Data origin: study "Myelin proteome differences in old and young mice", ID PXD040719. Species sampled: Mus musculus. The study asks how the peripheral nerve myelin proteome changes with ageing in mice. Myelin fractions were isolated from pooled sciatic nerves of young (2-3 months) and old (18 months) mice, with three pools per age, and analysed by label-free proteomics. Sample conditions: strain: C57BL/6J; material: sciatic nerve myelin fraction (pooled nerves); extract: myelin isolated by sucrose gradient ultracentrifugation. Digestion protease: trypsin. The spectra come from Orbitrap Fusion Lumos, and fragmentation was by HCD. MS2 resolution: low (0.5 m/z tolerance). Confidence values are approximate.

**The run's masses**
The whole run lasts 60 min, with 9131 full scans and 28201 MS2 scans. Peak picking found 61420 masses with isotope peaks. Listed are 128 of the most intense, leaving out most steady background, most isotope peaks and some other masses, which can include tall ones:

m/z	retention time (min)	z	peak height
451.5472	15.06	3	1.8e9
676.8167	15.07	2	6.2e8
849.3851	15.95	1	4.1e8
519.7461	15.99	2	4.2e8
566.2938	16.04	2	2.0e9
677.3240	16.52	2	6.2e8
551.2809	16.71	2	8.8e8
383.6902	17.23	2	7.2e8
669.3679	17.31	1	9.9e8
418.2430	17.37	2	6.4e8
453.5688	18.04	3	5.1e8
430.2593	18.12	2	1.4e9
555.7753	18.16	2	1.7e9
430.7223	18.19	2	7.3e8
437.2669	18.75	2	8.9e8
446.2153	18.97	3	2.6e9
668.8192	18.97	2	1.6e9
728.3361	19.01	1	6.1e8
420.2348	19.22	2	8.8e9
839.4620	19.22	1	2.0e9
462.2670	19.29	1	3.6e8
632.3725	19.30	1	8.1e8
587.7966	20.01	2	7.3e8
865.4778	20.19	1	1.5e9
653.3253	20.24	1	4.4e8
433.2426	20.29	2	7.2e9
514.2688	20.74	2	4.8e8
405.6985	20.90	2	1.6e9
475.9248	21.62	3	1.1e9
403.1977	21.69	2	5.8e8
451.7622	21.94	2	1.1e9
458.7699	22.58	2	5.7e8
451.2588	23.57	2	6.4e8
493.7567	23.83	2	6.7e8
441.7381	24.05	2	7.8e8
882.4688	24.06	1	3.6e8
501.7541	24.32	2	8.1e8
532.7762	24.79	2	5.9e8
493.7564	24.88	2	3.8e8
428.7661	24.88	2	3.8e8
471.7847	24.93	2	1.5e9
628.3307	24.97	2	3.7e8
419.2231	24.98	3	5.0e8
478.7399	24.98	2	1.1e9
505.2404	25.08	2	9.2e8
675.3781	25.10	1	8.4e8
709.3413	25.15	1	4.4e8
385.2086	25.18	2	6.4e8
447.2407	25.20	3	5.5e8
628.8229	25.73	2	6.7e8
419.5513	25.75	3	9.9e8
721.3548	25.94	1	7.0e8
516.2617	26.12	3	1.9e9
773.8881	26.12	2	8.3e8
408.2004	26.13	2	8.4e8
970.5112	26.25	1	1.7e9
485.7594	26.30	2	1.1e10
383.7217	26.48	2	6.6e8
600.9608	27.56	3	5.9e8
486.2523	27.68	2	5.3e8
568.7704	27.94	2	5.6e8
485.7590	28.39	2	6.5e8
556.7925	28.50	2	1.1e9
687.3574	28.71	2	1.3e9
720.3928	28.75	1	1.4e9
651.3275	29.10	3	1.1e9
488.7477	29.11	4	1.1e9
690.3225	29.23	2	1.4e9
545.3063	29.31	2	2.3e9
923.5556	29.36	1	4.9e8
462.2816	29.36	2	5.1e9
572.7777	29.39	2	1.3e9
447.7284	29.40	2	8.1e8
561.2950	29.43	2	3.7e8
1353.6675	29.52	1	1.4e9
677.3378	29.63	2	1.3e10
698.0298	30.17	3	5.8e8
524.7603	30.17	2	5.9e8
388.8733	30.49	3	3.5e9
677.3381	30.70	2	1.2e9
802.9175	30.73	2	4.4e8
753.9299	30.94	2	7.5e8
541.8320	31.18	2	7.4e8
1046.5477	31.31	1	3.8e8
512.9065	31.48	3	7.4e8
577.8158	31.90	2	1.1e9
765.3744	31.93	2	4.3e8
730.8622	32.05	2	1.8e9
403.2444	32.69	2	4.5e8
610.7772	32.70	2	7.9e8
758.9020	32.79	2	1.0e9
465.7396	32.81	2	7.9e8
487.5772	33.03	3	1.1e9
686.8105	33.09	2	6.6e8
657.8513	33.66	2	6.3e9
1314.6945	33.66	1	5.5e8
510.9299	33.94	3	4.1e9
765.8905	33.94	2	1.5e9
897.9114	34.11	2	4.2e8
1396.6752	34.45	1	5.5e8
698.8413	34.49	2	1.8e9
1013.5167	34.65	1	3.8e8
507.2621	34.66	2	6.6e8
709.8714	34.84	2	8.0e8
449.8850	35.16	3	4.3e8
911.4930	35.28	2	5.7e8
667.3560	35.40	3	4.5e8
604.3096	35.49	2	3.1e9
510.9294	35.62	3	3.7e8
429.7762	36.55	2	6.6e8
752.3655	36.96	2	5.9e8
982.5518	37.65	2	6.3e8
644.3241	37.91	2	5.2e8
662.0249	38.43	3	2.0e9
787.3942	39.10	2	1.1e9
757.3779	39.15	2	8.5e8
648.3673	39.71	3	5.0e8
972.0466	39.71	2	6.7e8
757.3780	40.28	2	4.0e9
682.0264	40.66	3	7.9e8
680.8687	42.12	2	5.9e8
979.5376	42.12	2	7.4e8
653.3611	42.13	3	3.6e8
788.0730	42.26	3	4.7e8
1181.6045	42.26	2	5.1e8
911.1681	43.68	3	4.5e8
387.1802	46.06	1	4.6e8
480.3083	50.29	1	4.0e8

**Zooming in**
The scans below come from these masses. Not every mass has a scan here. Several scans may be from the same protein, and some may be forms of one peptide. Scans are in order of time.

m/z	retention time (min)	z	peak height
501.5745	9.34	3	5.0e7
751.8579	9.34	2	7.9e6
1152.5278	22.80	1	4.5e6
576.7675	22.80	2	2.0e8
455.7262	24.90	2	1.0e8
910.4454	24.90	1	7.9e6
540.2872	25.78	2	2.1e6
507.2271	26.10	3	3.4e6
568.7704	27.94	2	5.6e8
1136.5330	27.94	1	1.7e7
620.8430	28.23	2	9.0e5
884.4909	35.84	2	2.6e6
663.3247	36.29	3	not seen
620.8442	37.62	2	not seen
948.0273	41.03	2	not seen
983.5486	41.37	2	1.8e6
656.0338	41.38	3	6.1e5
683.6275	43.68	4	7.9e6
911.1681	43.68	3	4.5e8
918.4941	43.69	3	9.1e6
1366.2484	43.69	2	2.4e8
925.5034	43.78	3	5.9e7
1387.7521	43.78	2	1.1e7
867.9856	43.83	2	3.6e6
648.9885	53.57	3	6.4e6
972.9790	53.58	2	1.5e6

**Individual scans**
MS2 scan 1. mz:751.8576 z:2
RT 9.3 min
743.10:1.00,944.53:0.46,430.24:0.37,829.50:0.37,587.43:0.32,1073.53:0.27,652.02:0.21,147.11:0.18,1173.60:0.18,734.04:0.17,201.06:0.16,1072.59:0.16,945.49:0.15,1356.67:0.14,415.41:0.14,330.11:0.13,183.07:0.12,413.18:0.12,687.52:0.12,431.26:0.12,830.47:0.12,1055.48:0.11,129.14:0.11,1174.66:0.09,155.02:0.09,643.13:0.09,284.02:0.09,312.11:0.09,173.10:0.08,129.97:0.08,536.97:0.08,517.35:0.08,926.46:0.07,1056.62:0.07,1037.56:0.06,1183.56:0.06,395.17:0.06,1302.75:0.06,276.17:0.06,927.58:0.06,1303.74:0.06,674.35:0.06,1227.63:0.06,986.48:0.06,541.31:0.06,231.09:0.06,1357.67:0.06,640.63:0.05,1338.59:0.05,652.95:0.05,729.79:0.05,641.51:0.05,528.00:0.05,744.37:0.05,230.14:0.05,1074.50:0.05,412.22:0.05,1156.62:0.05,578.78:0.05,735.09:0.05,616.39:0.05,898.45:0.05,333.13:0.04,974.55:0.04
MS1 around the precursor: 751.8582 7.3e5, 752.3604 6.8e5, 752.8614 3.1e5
Hits: {"EAETQDGRVSPGEK": "very strong"}
From: Periaxin (Prx, O55103)
Peak annotations: [(129.14, "y1-H2O+"), (147.11, "y1+"), (173.10, "a2+"), (183.07, "b2-H2O+"), (201.06, "b2+"), (276.17, "y2+"), (312.11, "b3-H2O+"), (330.11, "b3+"), (333.13, "y3+"), (412.22, "y4-H2O+"), (413.18, "b4-H2O+"), (415.41, "y8++"), (430.24, "y4+"), (431.26, "b4+"), (517.35, "y5+"), (536.97, "y10++"), (541.31, "b5-H2O+"), (587.43, "y11++"), (616.39, "y6+"), (652.02, "y12++"), (674.35, "b6+"), (687.52, "y13++"), (743.10, "precursor-H2O++"), (829.50, "y8+"), (830.47, "y8+ iso1"), (926.46, "y9-H2O+"), (944.53, "y9+"), (945.49, "y9+ iso1"), (986.48, "b9+"), (1055.48, "b10-H2O+"), (1072.59, "y10+"), (1073.53, "b10+"), (1074.50, "b10+ iso1"), (1156.62, "y11-NH3+"), (1173.60, "y11+"), (1174.66, "y11+ iso1"), (1227.63, "b12+"), (1302.75, "y12+"), (1303.74, "y12+ iso1"), (1338.59, "b13-H2O+"), (1356.67, "b13+"), (1357.67, "b13+ iso1")]

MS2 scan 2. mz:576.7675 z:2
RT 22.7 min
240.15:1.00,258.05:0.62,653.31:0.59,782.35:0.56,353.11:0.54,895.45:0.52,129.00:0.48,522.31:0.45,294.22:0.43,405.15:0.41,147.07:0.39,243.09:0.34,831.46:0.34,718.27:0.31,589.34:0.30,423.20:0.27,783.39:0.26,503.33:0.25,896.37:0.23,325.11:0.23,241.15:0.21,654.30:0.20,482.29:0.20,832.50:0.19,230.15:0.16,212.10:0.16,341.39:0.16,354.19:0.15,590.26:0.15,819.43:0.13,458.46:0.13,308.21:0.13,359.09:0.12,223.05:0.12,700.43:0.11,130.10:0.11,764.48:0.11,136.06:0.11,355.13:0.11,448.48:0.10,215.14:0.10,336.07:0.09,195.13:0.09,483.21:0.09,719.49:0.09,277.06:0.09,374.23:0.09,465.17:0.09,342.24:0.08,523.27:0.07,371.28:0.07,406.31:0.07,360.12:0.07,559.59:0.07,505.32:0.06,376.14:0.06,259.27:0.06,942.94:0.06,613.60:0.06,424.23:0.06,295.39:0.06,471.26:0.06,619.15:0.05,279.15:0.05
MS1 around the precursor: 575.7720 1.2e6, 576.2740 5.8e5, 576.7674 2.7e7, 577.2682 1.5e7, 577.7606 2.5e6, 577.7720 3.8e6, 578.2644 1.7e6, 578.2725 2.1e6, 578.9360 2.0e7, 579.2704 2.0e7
Hits: {"EQLEMVEM[Oxidation]K": "very strong"}
From: Periaxin (Prx, O55103)
Peak annotations: [(147.07, "y1+"), (230.15, "a2+"), (240.15, "b2-H2O+"), (258.05, "b2+"), (277.06, "y2-NH3+"), (294.22, "y2+"), (353.11, "b3-H2O+"), (371.28, "b3+"), (405.15, "y3-H2O+"), (406.31, "y3-H2O+ iso1"), (423.20, "y3+"), (424.23, "y3+ iso1"), (448.48, "y7++"), (482.29, "b4-H2O+"), (505.32, "y4-NH3+"), (522.31, "y4+"), (523.27, "y4+ iso1"), (653.31, "y5+"), (654.30, "y5+ iso1"), (782.35, "y6+"), (783.39, "y6+ iso1"), (895.45, "y7+"), (896.37, "y7+ iso1")]

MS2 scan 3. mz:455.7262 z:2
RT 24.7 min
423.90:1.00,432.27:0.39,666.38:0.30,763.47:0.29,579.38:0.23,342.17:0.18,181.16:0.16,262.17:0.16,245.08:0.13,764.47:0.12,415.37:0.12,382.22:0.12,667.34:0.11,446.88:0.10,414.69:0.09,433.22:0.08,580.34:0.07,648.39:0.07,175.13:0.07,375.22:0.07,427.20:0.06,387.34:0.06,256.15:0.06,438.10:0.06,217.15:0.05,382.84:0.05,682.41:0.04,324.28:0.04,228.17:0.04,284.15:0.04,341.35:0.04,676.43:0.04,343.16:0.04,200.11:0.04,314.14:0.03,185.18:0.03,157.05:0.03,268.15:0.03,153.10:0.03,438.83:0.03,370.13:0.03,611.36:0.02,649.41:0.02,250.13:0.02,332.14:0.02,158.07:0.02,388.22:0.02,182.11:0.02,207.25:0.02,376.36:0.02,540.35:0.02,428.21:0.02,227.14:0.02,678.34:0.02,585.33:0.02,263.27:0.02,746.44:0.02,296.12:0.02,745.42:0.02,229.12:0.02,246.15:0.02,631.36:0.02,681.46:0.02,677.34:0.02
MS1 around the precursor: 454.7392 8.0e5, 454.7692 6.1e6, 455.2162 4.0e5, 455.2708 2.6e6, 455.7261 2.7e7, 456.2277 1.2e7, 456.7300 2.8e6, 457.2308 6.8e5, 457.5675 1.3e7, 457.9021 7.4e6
Hits: {"M[Oxidation]PSFGLSR": "very strong"}
From: Periaxin (Prx, O55103)
Peak annotations: [(157.05, "y1-H2O+"), (175.13, "y1+"), (217.15, "a2+"), (245.08, "b2+"), (262.17, "y2+"), (314.14, "b3-H2O+"), (332.14, "b3+"), (375.22, "y3+"), (376.36, "y3+ iso1"), (382.22, "y7++"), (432.27, "y4+"), (433.22, "y4+ iso1"), (446.88, "precursor-H2O++"), (579.38, "y5+"), (580.34, "y5+ iso1"), (648.39, "y6-H2O+"), (666.38, "y6+"), (667.34, "y6+ iso1"), (763.47, "y7+"), (764.47, "y7+ iso1")]

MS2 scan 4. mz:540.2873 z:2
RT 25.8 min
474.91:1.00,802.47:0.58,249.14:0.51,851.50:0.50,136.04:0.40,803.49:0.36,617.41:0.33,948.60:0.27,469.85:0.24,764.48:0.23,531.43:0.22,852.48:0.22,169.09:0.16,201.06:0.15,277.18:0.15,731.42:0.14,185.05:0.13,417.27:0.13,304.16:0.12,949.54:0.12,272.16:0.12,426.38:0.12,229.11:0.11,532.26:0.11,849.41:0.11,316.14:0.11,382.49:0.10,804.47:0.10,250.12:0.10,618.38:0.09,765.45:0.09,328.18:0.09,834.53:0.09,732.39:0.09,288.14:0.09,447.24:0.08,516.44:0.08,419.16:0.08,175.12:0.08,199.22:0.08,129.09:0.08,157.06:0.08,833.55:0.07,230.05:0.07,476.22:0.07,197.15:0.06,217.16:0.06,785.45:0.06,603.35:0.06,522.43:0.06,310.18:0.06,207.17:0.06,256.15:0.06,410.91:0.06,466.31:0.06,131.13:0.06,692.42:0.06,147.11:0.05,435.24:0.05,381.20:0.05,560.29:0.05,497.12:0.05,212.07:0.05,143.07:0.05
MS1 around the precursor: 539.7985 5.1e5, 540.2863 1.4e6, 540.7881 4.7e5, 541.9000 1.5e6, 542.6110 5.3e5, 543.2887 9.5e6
Hits: {"MPSFGLSRGK": "very strong"}
From: Periaxin (Prx, O55103)
Peak annotations: [(129.09, "y1-H2O+"), (147.11, "y1+"), (201.06, "a2+"), (212.07, "b2-NH3+"), (229.11, "b2+"), (288.14, "a3+"), (316.14, "b3+"), (426.38, "y8++"), (435.24, "a4+"), (447.24, "y4+"), (474.91, "y9++"), (531.43, "precursor-H2O++"), (560.29, "y5+"), (617.41, "y6+"), (618.38, "y6+ iso1"), (692.42, "a7+"), (764.48, "y7+"), (765.45, "y7+ iso1"), (833.55, "y8-H2O+"), (851.50, "y8+"), (852.48, "y8+ iso1"), (948.60, "y9+"), (949.54, "y9+ iso1")]

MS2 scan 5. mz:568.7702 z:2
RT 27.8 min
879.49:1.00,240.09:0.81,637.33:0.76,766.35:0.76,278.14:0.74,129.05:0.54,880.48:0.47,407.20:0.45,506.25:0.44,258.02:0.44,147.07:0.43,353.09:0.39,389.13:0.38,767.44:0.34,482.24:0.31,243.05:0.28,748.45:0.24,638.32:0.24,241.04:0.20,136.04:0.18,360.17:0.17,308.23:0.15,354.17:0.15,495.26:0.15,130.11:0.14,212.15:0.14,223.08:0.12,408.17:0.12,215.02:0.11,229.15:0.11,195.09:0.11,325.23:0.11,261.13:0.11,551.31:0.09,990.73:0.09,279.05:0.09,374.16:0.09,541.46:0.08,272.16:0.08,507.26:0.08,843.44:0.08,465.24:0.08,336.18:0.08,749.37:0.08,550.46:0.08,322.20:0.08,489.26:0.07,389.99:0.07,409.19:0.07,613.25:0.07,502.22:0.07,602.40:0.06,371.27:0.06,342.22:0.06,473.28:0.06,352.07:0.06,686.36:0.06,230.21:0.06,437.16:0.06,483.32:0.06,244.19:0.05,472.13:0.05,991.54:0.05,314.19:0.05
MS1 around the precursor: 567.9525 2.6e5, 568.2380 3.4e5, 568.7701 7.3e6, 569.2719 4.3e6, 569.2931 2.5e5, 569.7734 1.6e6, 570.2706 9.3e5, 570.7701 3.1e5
Relative to scan 2, the neutral mass is about 15.99 Da lighter. Recurring here: that scan's b2+, b3+ and y1+. Moved by the same mass: scan 2's y2+ to 278.14, y3+ to 407.20, y4+ to 506.25, y5+ to 637.33, y6+ to 766.35.
Hits: {"EQLEMVEMK": "very strong"}
From: Periaxin (Prx, O55103)
Peak annotations: [(129.05, "y1-H2O+"), (147.07, "y1+"), (240.09, "b2-H2O+"), (258.02, "b2+"), (261.13, "y2-NH3+"), (278.14, "y2+"), (353.09, "b3-H2O+"), (371.27, "b3+"), (389.13, "y3-H2O+"), (389.99, "y3-H2O+ iso1"), (407.20, "y3+"), (408.17, "y3+ iso1"), (482.24, "b4-H2O+"), (489.26, "y4-NH3+"), (495.26, "y8-H2O++"), (506.25, "y4+"), (507.26, "y4+ iso1"), (613.25, "b5-H2O+"), (637.33, "y5+"), (638.32, "y5+ iso1"), (766.35, "y6+"), (767.44, "y6+ iso1"), (879.49, "y7+"), (880.48, "y7+ iso1")]

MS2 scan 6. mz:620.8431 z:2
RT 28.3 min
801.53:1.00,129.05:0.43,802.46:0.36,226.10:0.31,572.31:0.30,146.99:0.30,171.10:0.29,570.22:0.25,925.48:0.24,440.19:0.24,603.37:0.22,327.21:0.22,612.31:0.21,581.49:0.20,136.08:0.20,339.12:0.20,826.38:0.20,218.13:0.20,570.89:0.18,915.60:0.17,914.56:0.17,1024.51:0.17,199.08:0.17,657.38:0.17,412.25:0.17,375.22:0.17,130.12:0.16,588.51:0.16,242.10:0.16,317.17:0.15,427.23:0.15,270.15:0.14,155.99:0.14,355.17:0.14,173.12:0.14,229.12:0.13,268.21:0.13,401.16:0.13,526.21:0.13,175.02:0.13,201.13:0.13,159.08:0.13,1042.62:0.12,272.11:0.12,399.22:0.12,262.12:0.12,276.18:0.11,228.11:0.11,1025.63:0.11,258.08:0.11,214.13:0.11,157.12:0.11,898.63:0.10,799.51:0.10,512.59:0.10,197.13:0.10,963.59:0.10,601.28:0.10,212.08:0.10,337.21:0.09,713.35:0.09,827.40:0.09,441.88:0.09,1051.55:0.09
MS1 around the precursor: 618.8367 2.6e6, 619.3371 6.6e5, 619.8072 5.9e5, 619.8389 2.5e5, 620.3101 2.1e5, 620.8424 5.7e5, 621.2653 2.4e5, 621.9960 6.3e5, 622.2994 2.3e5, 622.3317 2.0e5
Hits: {"TPQLPTVEVEK": "very strong"}
From: Periaxin (Prx, O55103)
Peak annotations: [(129.05, "y1-H2O+"), (146.99, "y1+"), (171.10, "a2+"), (199.08, "b2+"), (276.18, "y2+"), (327.21, "b3+"), (375.22, "y3+"), (412.25, "a4+"), (440.19, "b4+"), (603.37, "y5+"), (801.53, "y7+"), (802.46, "y7+ iso1"), (914.56, "y8+"), (1042.62, "y9+")]

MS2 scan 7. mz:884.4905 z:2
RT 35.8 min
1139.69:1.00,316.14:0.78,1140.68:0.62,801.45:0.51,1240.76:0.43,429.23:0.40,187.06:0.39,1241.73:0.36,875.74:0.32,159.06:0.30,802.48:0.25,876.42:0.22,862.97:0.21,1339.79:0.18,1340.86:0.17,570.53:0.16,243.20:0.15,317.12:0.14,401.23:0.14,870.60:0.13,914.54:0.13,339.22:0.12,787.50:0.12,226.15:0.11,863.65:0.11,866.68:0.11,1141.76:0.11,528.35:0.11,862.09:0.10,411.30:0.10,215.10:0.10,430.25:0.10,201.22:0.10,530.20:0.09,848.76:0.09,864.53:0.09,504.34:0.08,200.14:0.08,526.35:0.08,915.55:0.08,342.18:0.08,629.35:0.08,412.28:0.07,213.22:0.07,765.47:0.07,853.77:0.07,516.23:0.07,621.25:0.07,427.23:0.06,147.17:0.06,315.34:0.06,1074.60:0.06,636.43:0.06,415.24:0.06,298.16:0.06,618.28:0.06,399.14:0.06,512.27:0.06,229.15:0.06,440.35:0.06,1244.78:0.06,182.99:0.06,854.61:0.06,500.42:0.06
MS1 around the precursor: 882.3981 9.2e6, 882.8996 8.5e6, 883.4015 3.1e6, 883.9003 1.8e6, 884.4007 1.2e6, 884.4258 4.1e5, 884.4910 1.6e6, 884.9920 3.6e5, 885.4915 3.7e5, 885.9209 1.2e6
Relative to scan 6, this peptide measures about 527.29 Da heavier. Shared peaks include scan 6's y1+, y7+ and y8+.
Hits: {"SVEIVTPQLPTVEVEK": "very strong"}
From: Periaxin (Prx, O55103)
Peak annotations: [(147.17, "y1+"), (159.06, "a2+"), (187.06, "b2+"), (298.16, "b3-H2O+"), (316.14, "b3+"), (401.23, "a4+"), (411.30, "b4-H2O+"), (429.23, "b4+"), (430.25, "b4+ iso1"), (500.42, "a5+"), (504.34, "y4+"), (528.35, "b5+"), (570.53, "y10++"), (629.35, "b6+"), (801.45, "y7+"), (802.48, "y7+ iso1"), (875.74, "precursor-H2O++"), (914.54, "y8+"), (915.55, "y8+ iso1"), (1139.69, "y10+"), (1140.68, "y10+ iso1"), (1240.76, "y11+"), (1241.73, "y11+ iso1"), (1339.79, "y12+"), (1340.86, "y12+ iso1")]

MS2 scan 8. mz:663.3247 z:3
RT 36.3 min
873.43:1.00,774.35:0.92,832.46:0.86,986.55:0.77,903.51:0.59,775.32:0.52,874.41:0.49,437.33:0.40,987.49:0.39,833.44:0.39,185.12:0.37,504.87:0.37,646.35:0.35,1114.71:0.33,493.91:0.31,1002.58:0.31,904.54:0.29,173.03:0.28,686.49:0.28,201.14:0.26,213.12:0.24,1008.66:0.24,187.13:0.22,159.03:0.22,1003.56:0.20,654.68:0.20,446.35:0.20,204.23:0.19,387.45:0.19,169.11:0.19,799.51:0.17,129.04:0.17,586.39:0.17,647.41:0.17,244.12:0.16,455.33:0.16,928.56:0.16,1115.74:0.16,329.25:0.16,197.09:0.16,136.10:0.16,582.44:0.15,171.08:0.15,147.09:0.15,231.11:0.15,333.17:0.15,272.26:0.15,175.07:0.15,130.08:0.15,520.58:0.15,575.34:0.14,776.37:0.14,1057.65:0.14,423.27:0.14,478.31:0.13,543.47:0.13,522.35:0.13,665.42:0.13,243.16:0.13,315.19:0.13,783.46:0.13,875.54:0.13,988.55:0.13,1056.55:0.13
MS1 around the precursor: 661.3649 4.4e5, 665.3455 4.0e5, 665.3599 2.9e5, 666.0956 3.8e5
Hits: none found

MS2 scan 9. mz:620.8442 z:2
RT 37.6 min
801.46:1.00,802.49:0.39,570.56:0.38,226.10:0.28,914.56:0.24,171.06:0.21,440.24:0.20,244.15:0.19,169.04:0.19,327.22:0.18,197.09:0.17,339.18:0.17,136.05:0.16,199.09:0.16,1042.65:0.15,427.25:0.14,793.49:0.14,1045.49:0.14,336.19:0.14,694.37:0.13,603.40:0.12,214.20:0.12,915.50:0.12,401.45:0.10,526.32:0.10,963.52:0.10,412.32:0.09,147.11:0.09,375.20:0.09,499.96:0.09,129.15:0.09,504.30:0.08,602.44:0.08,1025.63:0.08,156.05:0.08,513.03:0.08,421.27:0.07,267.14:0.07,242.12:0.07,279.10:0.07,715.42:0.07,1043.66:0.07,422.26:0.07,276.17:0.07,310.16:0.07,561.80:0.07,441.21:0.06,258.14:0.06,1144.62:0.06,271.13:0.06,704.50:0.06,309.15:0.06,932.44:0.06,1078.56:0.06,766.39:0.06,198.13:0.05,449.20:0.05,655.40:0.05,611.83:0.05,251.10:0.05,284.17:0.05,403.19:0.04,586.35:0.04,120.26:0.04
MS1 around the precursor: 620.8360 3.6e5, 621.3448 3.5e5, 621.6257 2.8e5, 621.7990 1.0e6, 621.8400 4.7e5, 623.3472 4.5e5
Same precursor as scan 6, but 9 min later. Shared peaks include scan 6's b4+, y1+, y2+, y3+, y5+, y7+, y8+ and y9+.
Hits: {"TPQLPTVEVEK": "very strong"}
From: Periaxin (Prx, O55103)
Peak annotations: [(129.15, "y1-H2O+"), (147.11, "y1+"), (171.06, "a2+"), (199.09, "b2+"), (258.14, "y2-H2O+"), (276.17, "y2+"), (309.15, "b3-H2O+"), (310.16, "b3-NH3+"), (327.22, "b3+"), (375.20, "y3+"), (401.45, "y7++"), (412.32, "a4+"), (440.24, "b4+"), (441.21, "b4+ iso1"), (504.30, "y4+"), (570.56, "y10++"), (586.35, "y5-NH3+"), (603.40, "y5+"), (611.83, "precursor-H2O++"), (704.50, "y6+"), (801.46, "y7+"), (802.49, "y7+ iso1"), (914.56, "y8+"), (915.50, "y8+ iso1"), (1025.63, "y9-NH3+"), (1042.65, "y9+"), (1043.66, "y9+ iso1")]

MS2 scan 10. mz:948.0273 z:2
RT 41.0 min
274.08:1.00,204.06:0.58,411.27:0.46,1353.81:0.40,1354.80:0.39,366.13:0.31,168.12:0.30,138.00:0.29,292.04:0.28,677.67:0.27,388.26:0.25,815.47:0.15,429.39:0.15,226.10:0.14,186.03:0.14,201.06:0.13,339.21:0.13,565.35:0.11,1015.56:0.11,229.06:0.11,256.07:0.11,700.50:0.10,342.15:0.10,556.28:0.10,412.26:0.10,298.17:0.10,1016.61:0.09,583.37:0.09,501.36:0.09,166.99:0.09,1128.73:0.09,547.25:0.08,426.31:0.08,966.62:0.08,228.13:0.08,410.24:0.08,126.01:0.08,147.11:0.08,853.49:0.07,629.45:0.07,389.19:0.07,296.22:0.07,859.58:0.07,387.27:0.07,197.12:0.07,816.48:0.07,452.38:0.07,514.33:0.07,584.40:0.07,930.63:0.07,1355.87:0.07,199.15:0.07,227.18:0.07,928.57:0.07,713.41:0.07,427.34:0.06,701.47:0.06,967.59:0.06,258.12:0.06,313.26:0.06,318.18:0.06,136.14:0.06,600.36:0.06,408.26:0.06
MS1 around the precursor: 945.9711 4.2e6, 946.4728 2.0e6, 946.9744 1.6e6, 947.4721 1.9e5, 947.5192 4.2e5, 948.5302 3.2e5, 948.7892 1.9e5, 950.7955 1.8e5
Hits: {"LDLSIPQLSLDAQLPSGK": "very strong"}
From: Periaxin (Prx, O55103)
Peak annotations: [(147.11, "y1+"), (186.03, "y2-H2O+"), (201.06, "a2+"), (204.06, "y2+"), (229.06, "b2+"), (274.08, "y3-NH3+"), (342.15, "b3+"), (388.26, "y4+"), (389.19, "y4+ iso1"), (411.27, "b4-H2O+"), (412.26, "b4-H2O+ iso1"), (429.39, "b4+"), (501.36, "y5+"), (514.33, "a5+"), (629.45, "y6+"), (677.67, "y13++"), (700.50, "y7+"), (815.47, "y8+"), (816.48, "y8+ iso1"), (928.57, "y9+"), (1015.56, "y10+"), (1128.73, "y11+"), (1353.81, "y13+"), (1354.80, "y13+ iso1")]

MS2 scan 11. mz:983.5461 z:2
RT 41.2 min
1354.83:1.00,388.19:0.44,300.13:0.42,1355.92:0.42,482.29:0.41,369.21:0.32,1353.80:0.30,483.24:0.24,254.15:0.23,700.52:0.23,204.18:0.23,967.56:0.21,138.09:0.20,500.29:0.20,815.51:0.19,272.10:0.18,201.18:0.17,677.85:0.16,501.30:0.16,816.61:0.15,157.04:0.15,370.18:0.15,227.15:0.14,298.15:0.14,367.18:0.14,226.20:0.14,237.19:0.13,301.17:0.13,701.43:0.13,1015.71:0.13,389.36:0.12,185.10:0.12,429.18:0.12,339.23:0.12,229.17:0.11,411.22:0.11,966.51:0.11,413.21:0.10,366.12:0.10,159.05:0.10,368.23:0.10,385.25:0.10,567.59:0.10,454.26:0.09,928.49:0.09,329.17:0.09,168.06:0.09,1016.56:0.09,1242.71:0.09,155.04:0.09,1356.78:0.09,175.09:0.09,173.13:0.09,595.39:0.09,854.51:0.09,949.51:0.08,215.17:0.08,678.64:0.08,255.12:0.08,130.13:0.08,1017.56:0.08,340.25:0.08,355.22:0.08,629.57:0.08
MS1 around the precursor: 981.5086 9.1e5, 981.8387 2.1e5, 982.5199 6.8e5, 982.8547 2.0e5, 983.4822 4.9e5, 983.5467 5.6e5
Against scan 10, the neutral mass is about 71.04 Da heavier. Shared peaks include scan 10's y2+, y4+, y5+, y7+, y8+, y9+, y10+ and y13+. Shifted by that mass: that scan's b2+ to 300.13 (b3+ here), b3+ to 413.21 (b4+ here), b4+ to 500.29 (b5+ here).
Hits: {"ALDLSIPQLSLDAQLPSGK": "very strong"}
From: Periaxin (Prx, O55103)
Peak annotations: [(130.13, "y1-NH3+"), (185.10, "b2+"), (204.18, "y2+"), (272.10, "a3+"), (300.13, "b3+"), (385.25, "a4+"), (388.19, "y4+"), (389.36, "y4+ iso1"), (413.21, "b4+"), (482.29, "b5-H2O+"), (500.29, "b5+"), (501.30, "y5+"), (595.39, "b6-H2O+"), (700.52, "y7+"), (701.43, "y7+ iso1"), (815.51, "y8+"), (928.49, "y9+"), (1015.71, "y10+"), (1016.56, "y10+ iso1"), (1353.80, "y13+")]

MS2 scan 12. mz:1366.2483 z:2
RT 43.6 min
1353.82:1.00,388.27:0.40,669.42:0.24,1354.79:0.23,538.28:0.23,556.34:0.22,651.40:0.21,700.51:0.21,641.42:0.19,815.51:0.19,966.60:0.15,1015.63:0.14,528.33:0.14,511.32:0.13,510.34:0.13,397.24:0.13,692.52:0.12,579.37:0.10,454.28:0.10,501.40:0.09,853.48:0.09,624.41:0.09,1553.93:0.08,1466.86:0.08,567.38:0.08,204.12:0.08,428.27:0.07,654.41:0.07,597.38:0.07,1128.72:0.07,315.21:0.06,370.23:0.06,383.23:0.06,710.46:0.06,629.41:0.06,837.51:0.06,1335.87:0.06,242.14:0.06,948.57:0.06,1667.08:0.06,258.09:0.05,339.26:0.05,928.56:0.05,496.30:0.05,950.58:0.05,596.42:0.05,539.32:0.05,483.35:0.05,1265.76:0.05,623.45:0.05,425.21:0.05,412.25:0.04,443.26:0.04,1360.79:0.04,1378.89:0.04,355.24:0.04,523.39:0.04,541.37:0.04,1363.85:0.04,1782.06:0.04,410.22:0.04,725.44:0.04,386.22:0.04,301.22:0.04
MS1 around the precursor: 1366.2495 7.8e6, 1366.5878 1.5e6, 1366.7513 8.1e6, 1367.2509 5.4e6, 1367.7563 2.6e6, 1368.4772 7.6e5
Relative to scan 11, this peptide measures about 765.40 Da heavier. Recurring here: scan 11's y2+, y4+, y5+, y7+, y8+, y9+, y10+ and y13+. Moved by the same mass: that scan's b2+ to 950.58 (b11+ here), b5+ to 1265.76 (b14+ here).
Hits: {"GAGEAGLLPALDLSIPQLSLDAQLPSGK": "very strong"}
From: Periaxin (Prx, O55103)
Peak annotations: [(204.12, "y2+"), (315.21, "b4+"), (370.23, "y4-H2O+"), (386.22, "b5+"), (388.27, "y4+"), (425.21, "b6-H2O+"), (443.26, "b6+"), (483.35, "y5-H2O+"), (501.40, "y5+"), (528.33, "a7+"), (538.28, "b7-H2O+"), (556.34, "b7+"), (629.41, "y6+"), (641.42, "a8+"), (651.40, "b8-H2O+"), (669.42, "b8+"), (700.51, "y7+"), (815.51, "y8+"), (837.51, "b10+"), (928.56, "y9+"), (950.58, "b11+"), (1015.63, "y10+"), (1128.72, "y11+"), (1265.76, "b14+"), (1335.87, "y13-H2O+"), (1353.82, "y13+"), (1354.79, "y13+ iso1"), (1360.79, "b15-H2O+"), (1378.89, "b15+"), (1466.86, "y14+"), (1553.93, "y15+"), (1667.08, "y16+"), (1782.06, "y17+")]

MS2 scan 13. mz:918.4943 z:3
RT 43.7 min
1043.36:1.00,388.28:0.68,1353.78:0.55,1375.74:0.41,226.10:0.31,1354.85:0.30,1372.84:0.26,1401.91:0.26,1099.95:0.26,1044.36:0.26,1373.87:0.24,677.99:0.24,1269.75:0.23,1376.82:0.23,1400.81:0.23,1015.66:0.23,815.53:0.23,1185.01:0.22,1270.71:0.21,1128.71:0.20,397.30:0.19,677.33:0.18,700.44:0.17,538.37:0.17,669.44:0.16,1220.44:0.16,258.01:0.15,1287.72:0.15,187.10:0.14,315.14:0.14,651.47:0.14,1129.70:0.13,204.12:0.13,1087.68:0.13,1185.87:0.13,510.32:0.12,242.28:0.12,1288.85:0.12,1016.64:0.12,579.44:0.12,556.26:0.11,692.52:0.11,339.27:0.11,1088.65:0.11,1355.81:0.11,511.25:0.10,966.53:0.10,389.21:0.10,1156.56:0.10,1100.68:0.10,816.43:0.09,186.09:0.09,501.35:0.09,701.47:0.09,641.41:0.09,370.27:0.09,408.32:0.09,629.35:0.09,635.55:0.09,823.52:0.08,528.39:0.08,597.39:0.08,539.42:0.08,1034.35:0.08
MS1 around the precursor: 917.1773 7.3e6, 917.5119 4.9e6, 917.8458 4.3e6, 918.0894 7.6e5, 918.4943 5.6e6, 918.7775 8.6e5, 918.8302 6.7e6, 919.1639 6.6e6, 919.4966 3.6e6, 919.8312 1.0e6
Compared with scan 12, the neutral mass is about 21.98 Da heavier. The peaks in common include that scan's y4+, y5+, y6+, y7+, y8+, y10+, y11+ and y13+. Moved by the same mass: that scan's b14+ to 1287.72, b15+ to 1400.81.
Hits: {"GAGEAGLLPALDLSIPQLSLDAQLPSGK + a sodium ion in place of a proton (+21.982 Da) (site open)": "strong"}
From: Periaxin (Prx, O55103)
Peak annotations: [(186.09, "b3+ or y2-H2O+"), (204.12, "y2+"), (315.14, "b4+"), (370.27, "y4-H2O+"), (388.28, "y4+"), (389.21, "y4+ iso1"), (408.32, "y8++"), (501.35, "y5+"), (528.39, "a7+"), (538.37, "b7-H2O+"), (539.42, "b7-H2O+ iso1"), (556.26, "b7+"), (629.35, "y6+"), (635.55, "b14-H2O++"), (641.41, "a8+"), (651.47, "b8-H2O+"), (669.44, "b8+"), (700.44, "y7+"), (701.47, "y7+ iso1"), (815.53, "y8+"), (816.43, "y8+ iso1"), (1015.66, "y10+"), (1016.64, "y10+ iso1"), (1034.35, "y20-H2O++"), (1043.36, "y20++"), (1087.68, "b12+"), (1088.65, "b12+ iso1"), (1099.95, "y21++"), (1128.71, "y11+"), (1129.70, "y11+ iso1"), (1156.56, "y22++"), (1185.01, "y23++"), (1220.44, "y24++"), (1269.75, "b14-H2O+"), (1270.71, "b14-H2O+ iso1"), (1287.72, "b14+"), (1288.85, "b14+ iso1"), (1353.78, "y13+"), (1354.85, "y13+ iso1"), (1400.81, "b15+")]

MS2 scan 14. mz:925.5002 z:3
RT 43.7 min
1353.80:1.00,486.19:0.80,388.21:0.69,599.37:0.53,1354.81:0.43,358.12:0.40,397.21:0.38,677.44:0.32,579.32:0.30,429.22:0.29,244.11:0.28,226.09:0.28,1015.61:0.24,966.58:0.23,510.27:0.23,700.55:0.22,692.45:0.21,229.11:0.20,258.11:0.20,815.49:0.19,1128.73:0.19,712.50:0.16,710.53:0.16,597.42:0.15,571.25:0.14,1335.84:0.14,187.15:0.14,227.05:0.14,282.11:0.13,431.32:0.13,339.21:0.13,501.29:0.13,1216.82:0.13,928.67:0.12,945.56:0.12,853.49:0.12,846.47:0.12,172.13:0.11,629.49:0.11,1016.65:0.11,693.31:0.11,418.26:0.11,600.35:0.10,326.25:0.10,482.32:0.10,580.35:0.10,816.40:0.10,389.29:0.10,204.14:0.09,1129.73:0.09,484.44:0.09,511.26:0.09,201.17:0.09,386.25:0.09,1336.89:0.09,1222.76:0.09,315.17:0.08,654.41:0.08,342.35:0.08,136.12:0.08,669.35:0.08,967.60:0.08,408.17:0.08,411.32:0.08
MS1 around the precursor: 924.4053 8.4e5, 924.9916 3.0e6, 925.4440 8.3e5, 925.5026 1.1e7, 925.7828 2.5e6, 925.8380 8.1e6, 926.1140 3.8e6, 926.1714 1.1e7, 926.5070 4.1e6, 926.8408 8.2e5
Against scan 12, the neutral mass is about 43.00 Da heavier. The peaks in common include scan 12's y5+, y6+, y7+, y8+, y9+, y10+, y11+ and y13+. Moved by the same mass: that scan's b4+ to 358.12, b5+ to 429.22, b6+ to 486.19, b7+ to 599.37, b8+ to 712.50.
Hits: {"[Carbamyl]-GAGEAGLLPALDLSIPQLSLDAQLPSGK": "strong"}
From: Periaxin (Prx, O55103)
Peak annotations: [(172.13, "b2+"), (187.15, "y2-NH3+"), (201.17, "a3+"), (204.14, "y2+"), (229.11, "b3+"), (358.12, "b4+"), (388.21, "y4+"), (389.29, "y4+ iso1"), (408.17, "y8++"), (411.32, "b5-H2O+"), (429.22, "b5+"), (486.19, "b6+"), (501.29, "y5+"), (599.37, "b7+"), (600.35, "b7+ iso1"), (629.49, "y6+"), (677.44, "y13++"), (700.55, "y7+"), (712.50, "b8+"), (815.49, "y8+"), (816.40, "y8+ iso1"), (928.67, "y9+"), (1015.61, "y10+"), (1016.65, "y10+ iso1"), (1128.73, "y11+"), (1129.73, "y11+ iso1"), (1353.80, "y13+"), (1354.81, "y13+ iso1")]

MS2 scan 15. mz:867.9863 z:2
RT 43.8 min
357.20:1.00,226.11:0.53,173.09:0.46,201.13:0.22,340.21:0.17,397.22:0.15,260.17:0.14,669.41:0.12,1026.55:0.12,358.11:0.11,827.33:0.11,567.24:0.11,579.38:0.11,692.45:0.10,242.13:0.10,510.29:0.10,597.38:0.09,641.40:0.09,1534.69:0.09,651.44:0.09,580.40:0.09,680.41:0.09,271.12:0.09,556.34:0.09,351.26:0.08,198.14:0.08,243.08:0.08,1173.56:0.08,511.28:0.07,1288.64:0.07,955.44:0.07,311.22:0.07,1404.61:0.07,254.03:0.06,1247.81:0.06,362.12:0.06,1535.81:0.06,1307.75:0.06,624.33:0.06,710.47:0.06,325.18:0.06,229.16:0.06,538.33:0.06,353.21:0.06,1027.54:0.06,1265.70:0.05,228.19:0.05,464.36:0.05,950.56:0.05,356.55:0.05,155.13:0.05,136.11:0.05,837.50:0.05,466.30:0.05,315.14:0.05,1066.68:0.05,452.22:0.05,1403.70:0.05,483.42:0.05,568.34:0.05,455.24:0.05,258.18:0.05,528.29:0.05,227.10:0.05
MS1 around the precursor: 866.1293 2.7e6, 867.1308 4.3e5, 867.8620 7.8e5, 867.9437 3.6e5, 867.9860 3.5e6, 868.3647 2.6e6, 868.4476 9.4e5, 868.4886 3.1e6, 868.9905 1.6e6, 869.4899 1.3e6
Against scan 12, this peptide measures about 996.52 Da lighter. The peaks in common include that scan's b4+, b7+, b8+, b10+, b11+ and b14+. Shifted by that mass: that scan's y13+ to 357.20 (y3+ here).
Hits: {"GAGEAGLLPALDLSIPQL": "strong"}
From: Periaxin (Prx, O55103)
Peak annotations: [(242.13, "y2-H2O+"), (260.17, "y2+"), (315.14, "b4+"), (340.21, "y3-NH3+"), (357.20, "y3+"), (452.22, "y4-H2O+"), (528.29, "a7+"), (538.33, "b7-H2O+"), (556.34, "b7+"), (641.40, "a8+"), (651.44, "b8-H2O+"), (669.41, "b8+"), (837.50, "b10+"), (950.56, "b11+"), (1066.68, "y10+"), (1247.81, "b14-H2O+"), (1265.70, "b14+"), (1403.70, "y14-NH3+")]

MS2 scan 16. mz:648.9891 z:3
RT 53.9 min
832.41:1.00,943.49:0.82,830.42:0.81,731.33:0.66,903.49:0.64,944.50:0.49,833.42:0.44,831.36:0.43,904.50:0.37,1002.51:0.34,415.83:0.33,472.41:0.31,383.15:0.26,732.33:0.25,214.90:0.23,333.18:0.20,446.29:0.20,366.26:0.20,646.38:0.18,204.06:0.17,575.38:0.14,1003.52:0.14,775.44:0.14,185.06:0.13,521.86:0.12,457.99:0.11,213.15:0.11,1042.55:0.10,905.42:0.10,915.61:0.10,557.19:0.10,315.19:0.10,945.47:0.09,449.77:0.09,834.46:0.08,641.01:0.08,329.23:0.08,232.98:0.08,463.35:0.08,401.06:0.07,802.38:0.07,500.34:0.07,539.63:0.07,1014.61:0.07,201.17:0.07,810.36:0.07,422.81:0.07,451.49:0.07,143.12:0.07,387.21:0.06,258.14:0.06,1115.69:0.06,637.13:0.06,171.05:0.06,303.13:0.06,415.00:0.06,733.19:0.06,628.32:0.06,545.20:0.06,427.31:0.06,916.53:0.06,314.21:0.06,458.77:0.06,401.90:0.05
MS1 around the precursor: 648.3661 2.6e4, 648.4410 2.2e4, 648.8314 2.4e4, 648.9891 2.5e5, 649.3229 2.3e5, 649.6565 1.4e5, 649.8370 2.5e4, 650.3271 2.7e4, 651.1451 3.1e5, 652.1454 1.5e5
Hits: {"GRDSEADVLVAGEAELEGK": "very strong"}
From: Periaxin (Prx, O55103)
Peak annotations: [(204.06, "y2+"), (315.19, "y3-H2O+"), (329.23, "b3+"), (333.18, "y3+"), (366.26, "b7++"), (415.83, "b8++"), (446.29, "y4+"), (463.35, "b9-H2O++"), (472.41, "b9++"), (521.86, "b10++"), (545.20, "b5+"), (575.38, "y5+"), (628.32, "y6-H2O+"), (646.38, "y6+"), (731.33, "b7+"), (732.33, "b7+ iso1"), (775.44, "y7+"), (802.38, "a8+"), (830.42, "b8+"), (831.36, "b8+ iso1"), (832.41, "y8+"), (833.42, "y8+ iso1"), (903.49, "y9+"), (904.50, "y9+ iso1"), (943.49, "b9+"), (1002.51, "y10+"), (1003.52, "y10+ iso1"), (1042.55, "b10+"), (1115.69, "y11+")]

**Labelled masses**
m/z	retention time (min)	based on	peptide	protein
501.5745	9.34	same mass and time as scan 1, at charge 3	EAETQDGRVSPGEK	Prx
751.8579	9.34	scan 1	EAETQDGRVSPGEK	Prx
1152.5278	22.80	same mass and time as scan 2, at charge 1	EQLEMVEM[Oxidation]K	Prx
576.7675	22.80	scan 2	EQLEMVEM[Oxidation]K	Prx
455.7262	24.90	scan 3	M[Oxidation]PSFGLSR	Prx
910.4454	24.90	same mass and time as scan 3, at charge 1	M[Oxidation]PSFGLSR	Prx
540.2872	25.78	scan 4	MPSFGLSRGK	Prx
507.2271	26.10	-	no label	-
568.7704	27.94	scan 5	EQLEMVEMK	Prx
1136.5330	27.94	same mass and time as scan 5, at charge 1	EQLEMVEMK	Prx
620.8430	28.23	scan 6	TPQLPTVEVEK	Prx
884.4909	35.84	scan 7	SVEIVTPQLPTVEVEK	Prx
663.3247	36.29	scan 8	no label	-
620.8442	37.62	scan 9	TPQLPTVEVEK	Prx
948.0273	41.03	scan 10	LDLSIPQLSLDAQLPSGK	Prx
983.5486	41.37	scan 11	ALDLSIPQLSLDAQLPSGK	Prx
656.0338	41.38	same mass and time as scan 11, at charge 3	ALDLSIPQLSLDAQLPSGK	Prx
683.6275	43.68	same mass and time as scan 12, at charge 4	GAGEAGLLPALDLSIPQLSLDAQLPSGK	Prx
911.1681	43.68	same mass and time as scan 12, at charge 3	GAGEAGLLPALDLSIPQLSLDAQLPSGK	Prx
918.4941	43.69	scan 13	GAGEAGLLPALDLSIPQLSLDAQLPSGK + a sodium ion in place of a proton (+21.982 Da) (site open)	Prx
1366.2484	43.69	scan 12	GAGEAGLLPALDLSIPQLSLDAQLPSGK	Prx
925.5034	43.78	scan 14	[Carbamyl]-GAGEAGLLPALDLSIPQLSLDAQLPSGK	Prx
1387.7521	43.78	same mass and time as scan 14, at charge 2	[Carbamyl]-GAGEAGLLPALDLSIPQLSLDAQLPSGK	Prx
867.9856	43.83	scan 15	GAGEAGLLPALDLSIPQL	Prx
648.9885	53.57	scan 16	GRDSEADVLVAGEAELEGK	Prx
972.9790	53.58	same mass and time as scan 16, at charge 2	GRDSEADVLVAGEAELEGK	Prx

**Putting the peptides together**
- Scans 1, 2, 3, 4, 5, 6, 7, 9, 10, 11, 12, 13, 14, 15 and 16: 11 peptides of Periaxin (Prx, O55103). These scans cover residues 848-872, 927-954, 976-994 and 1009-1032 of its 1391 residues.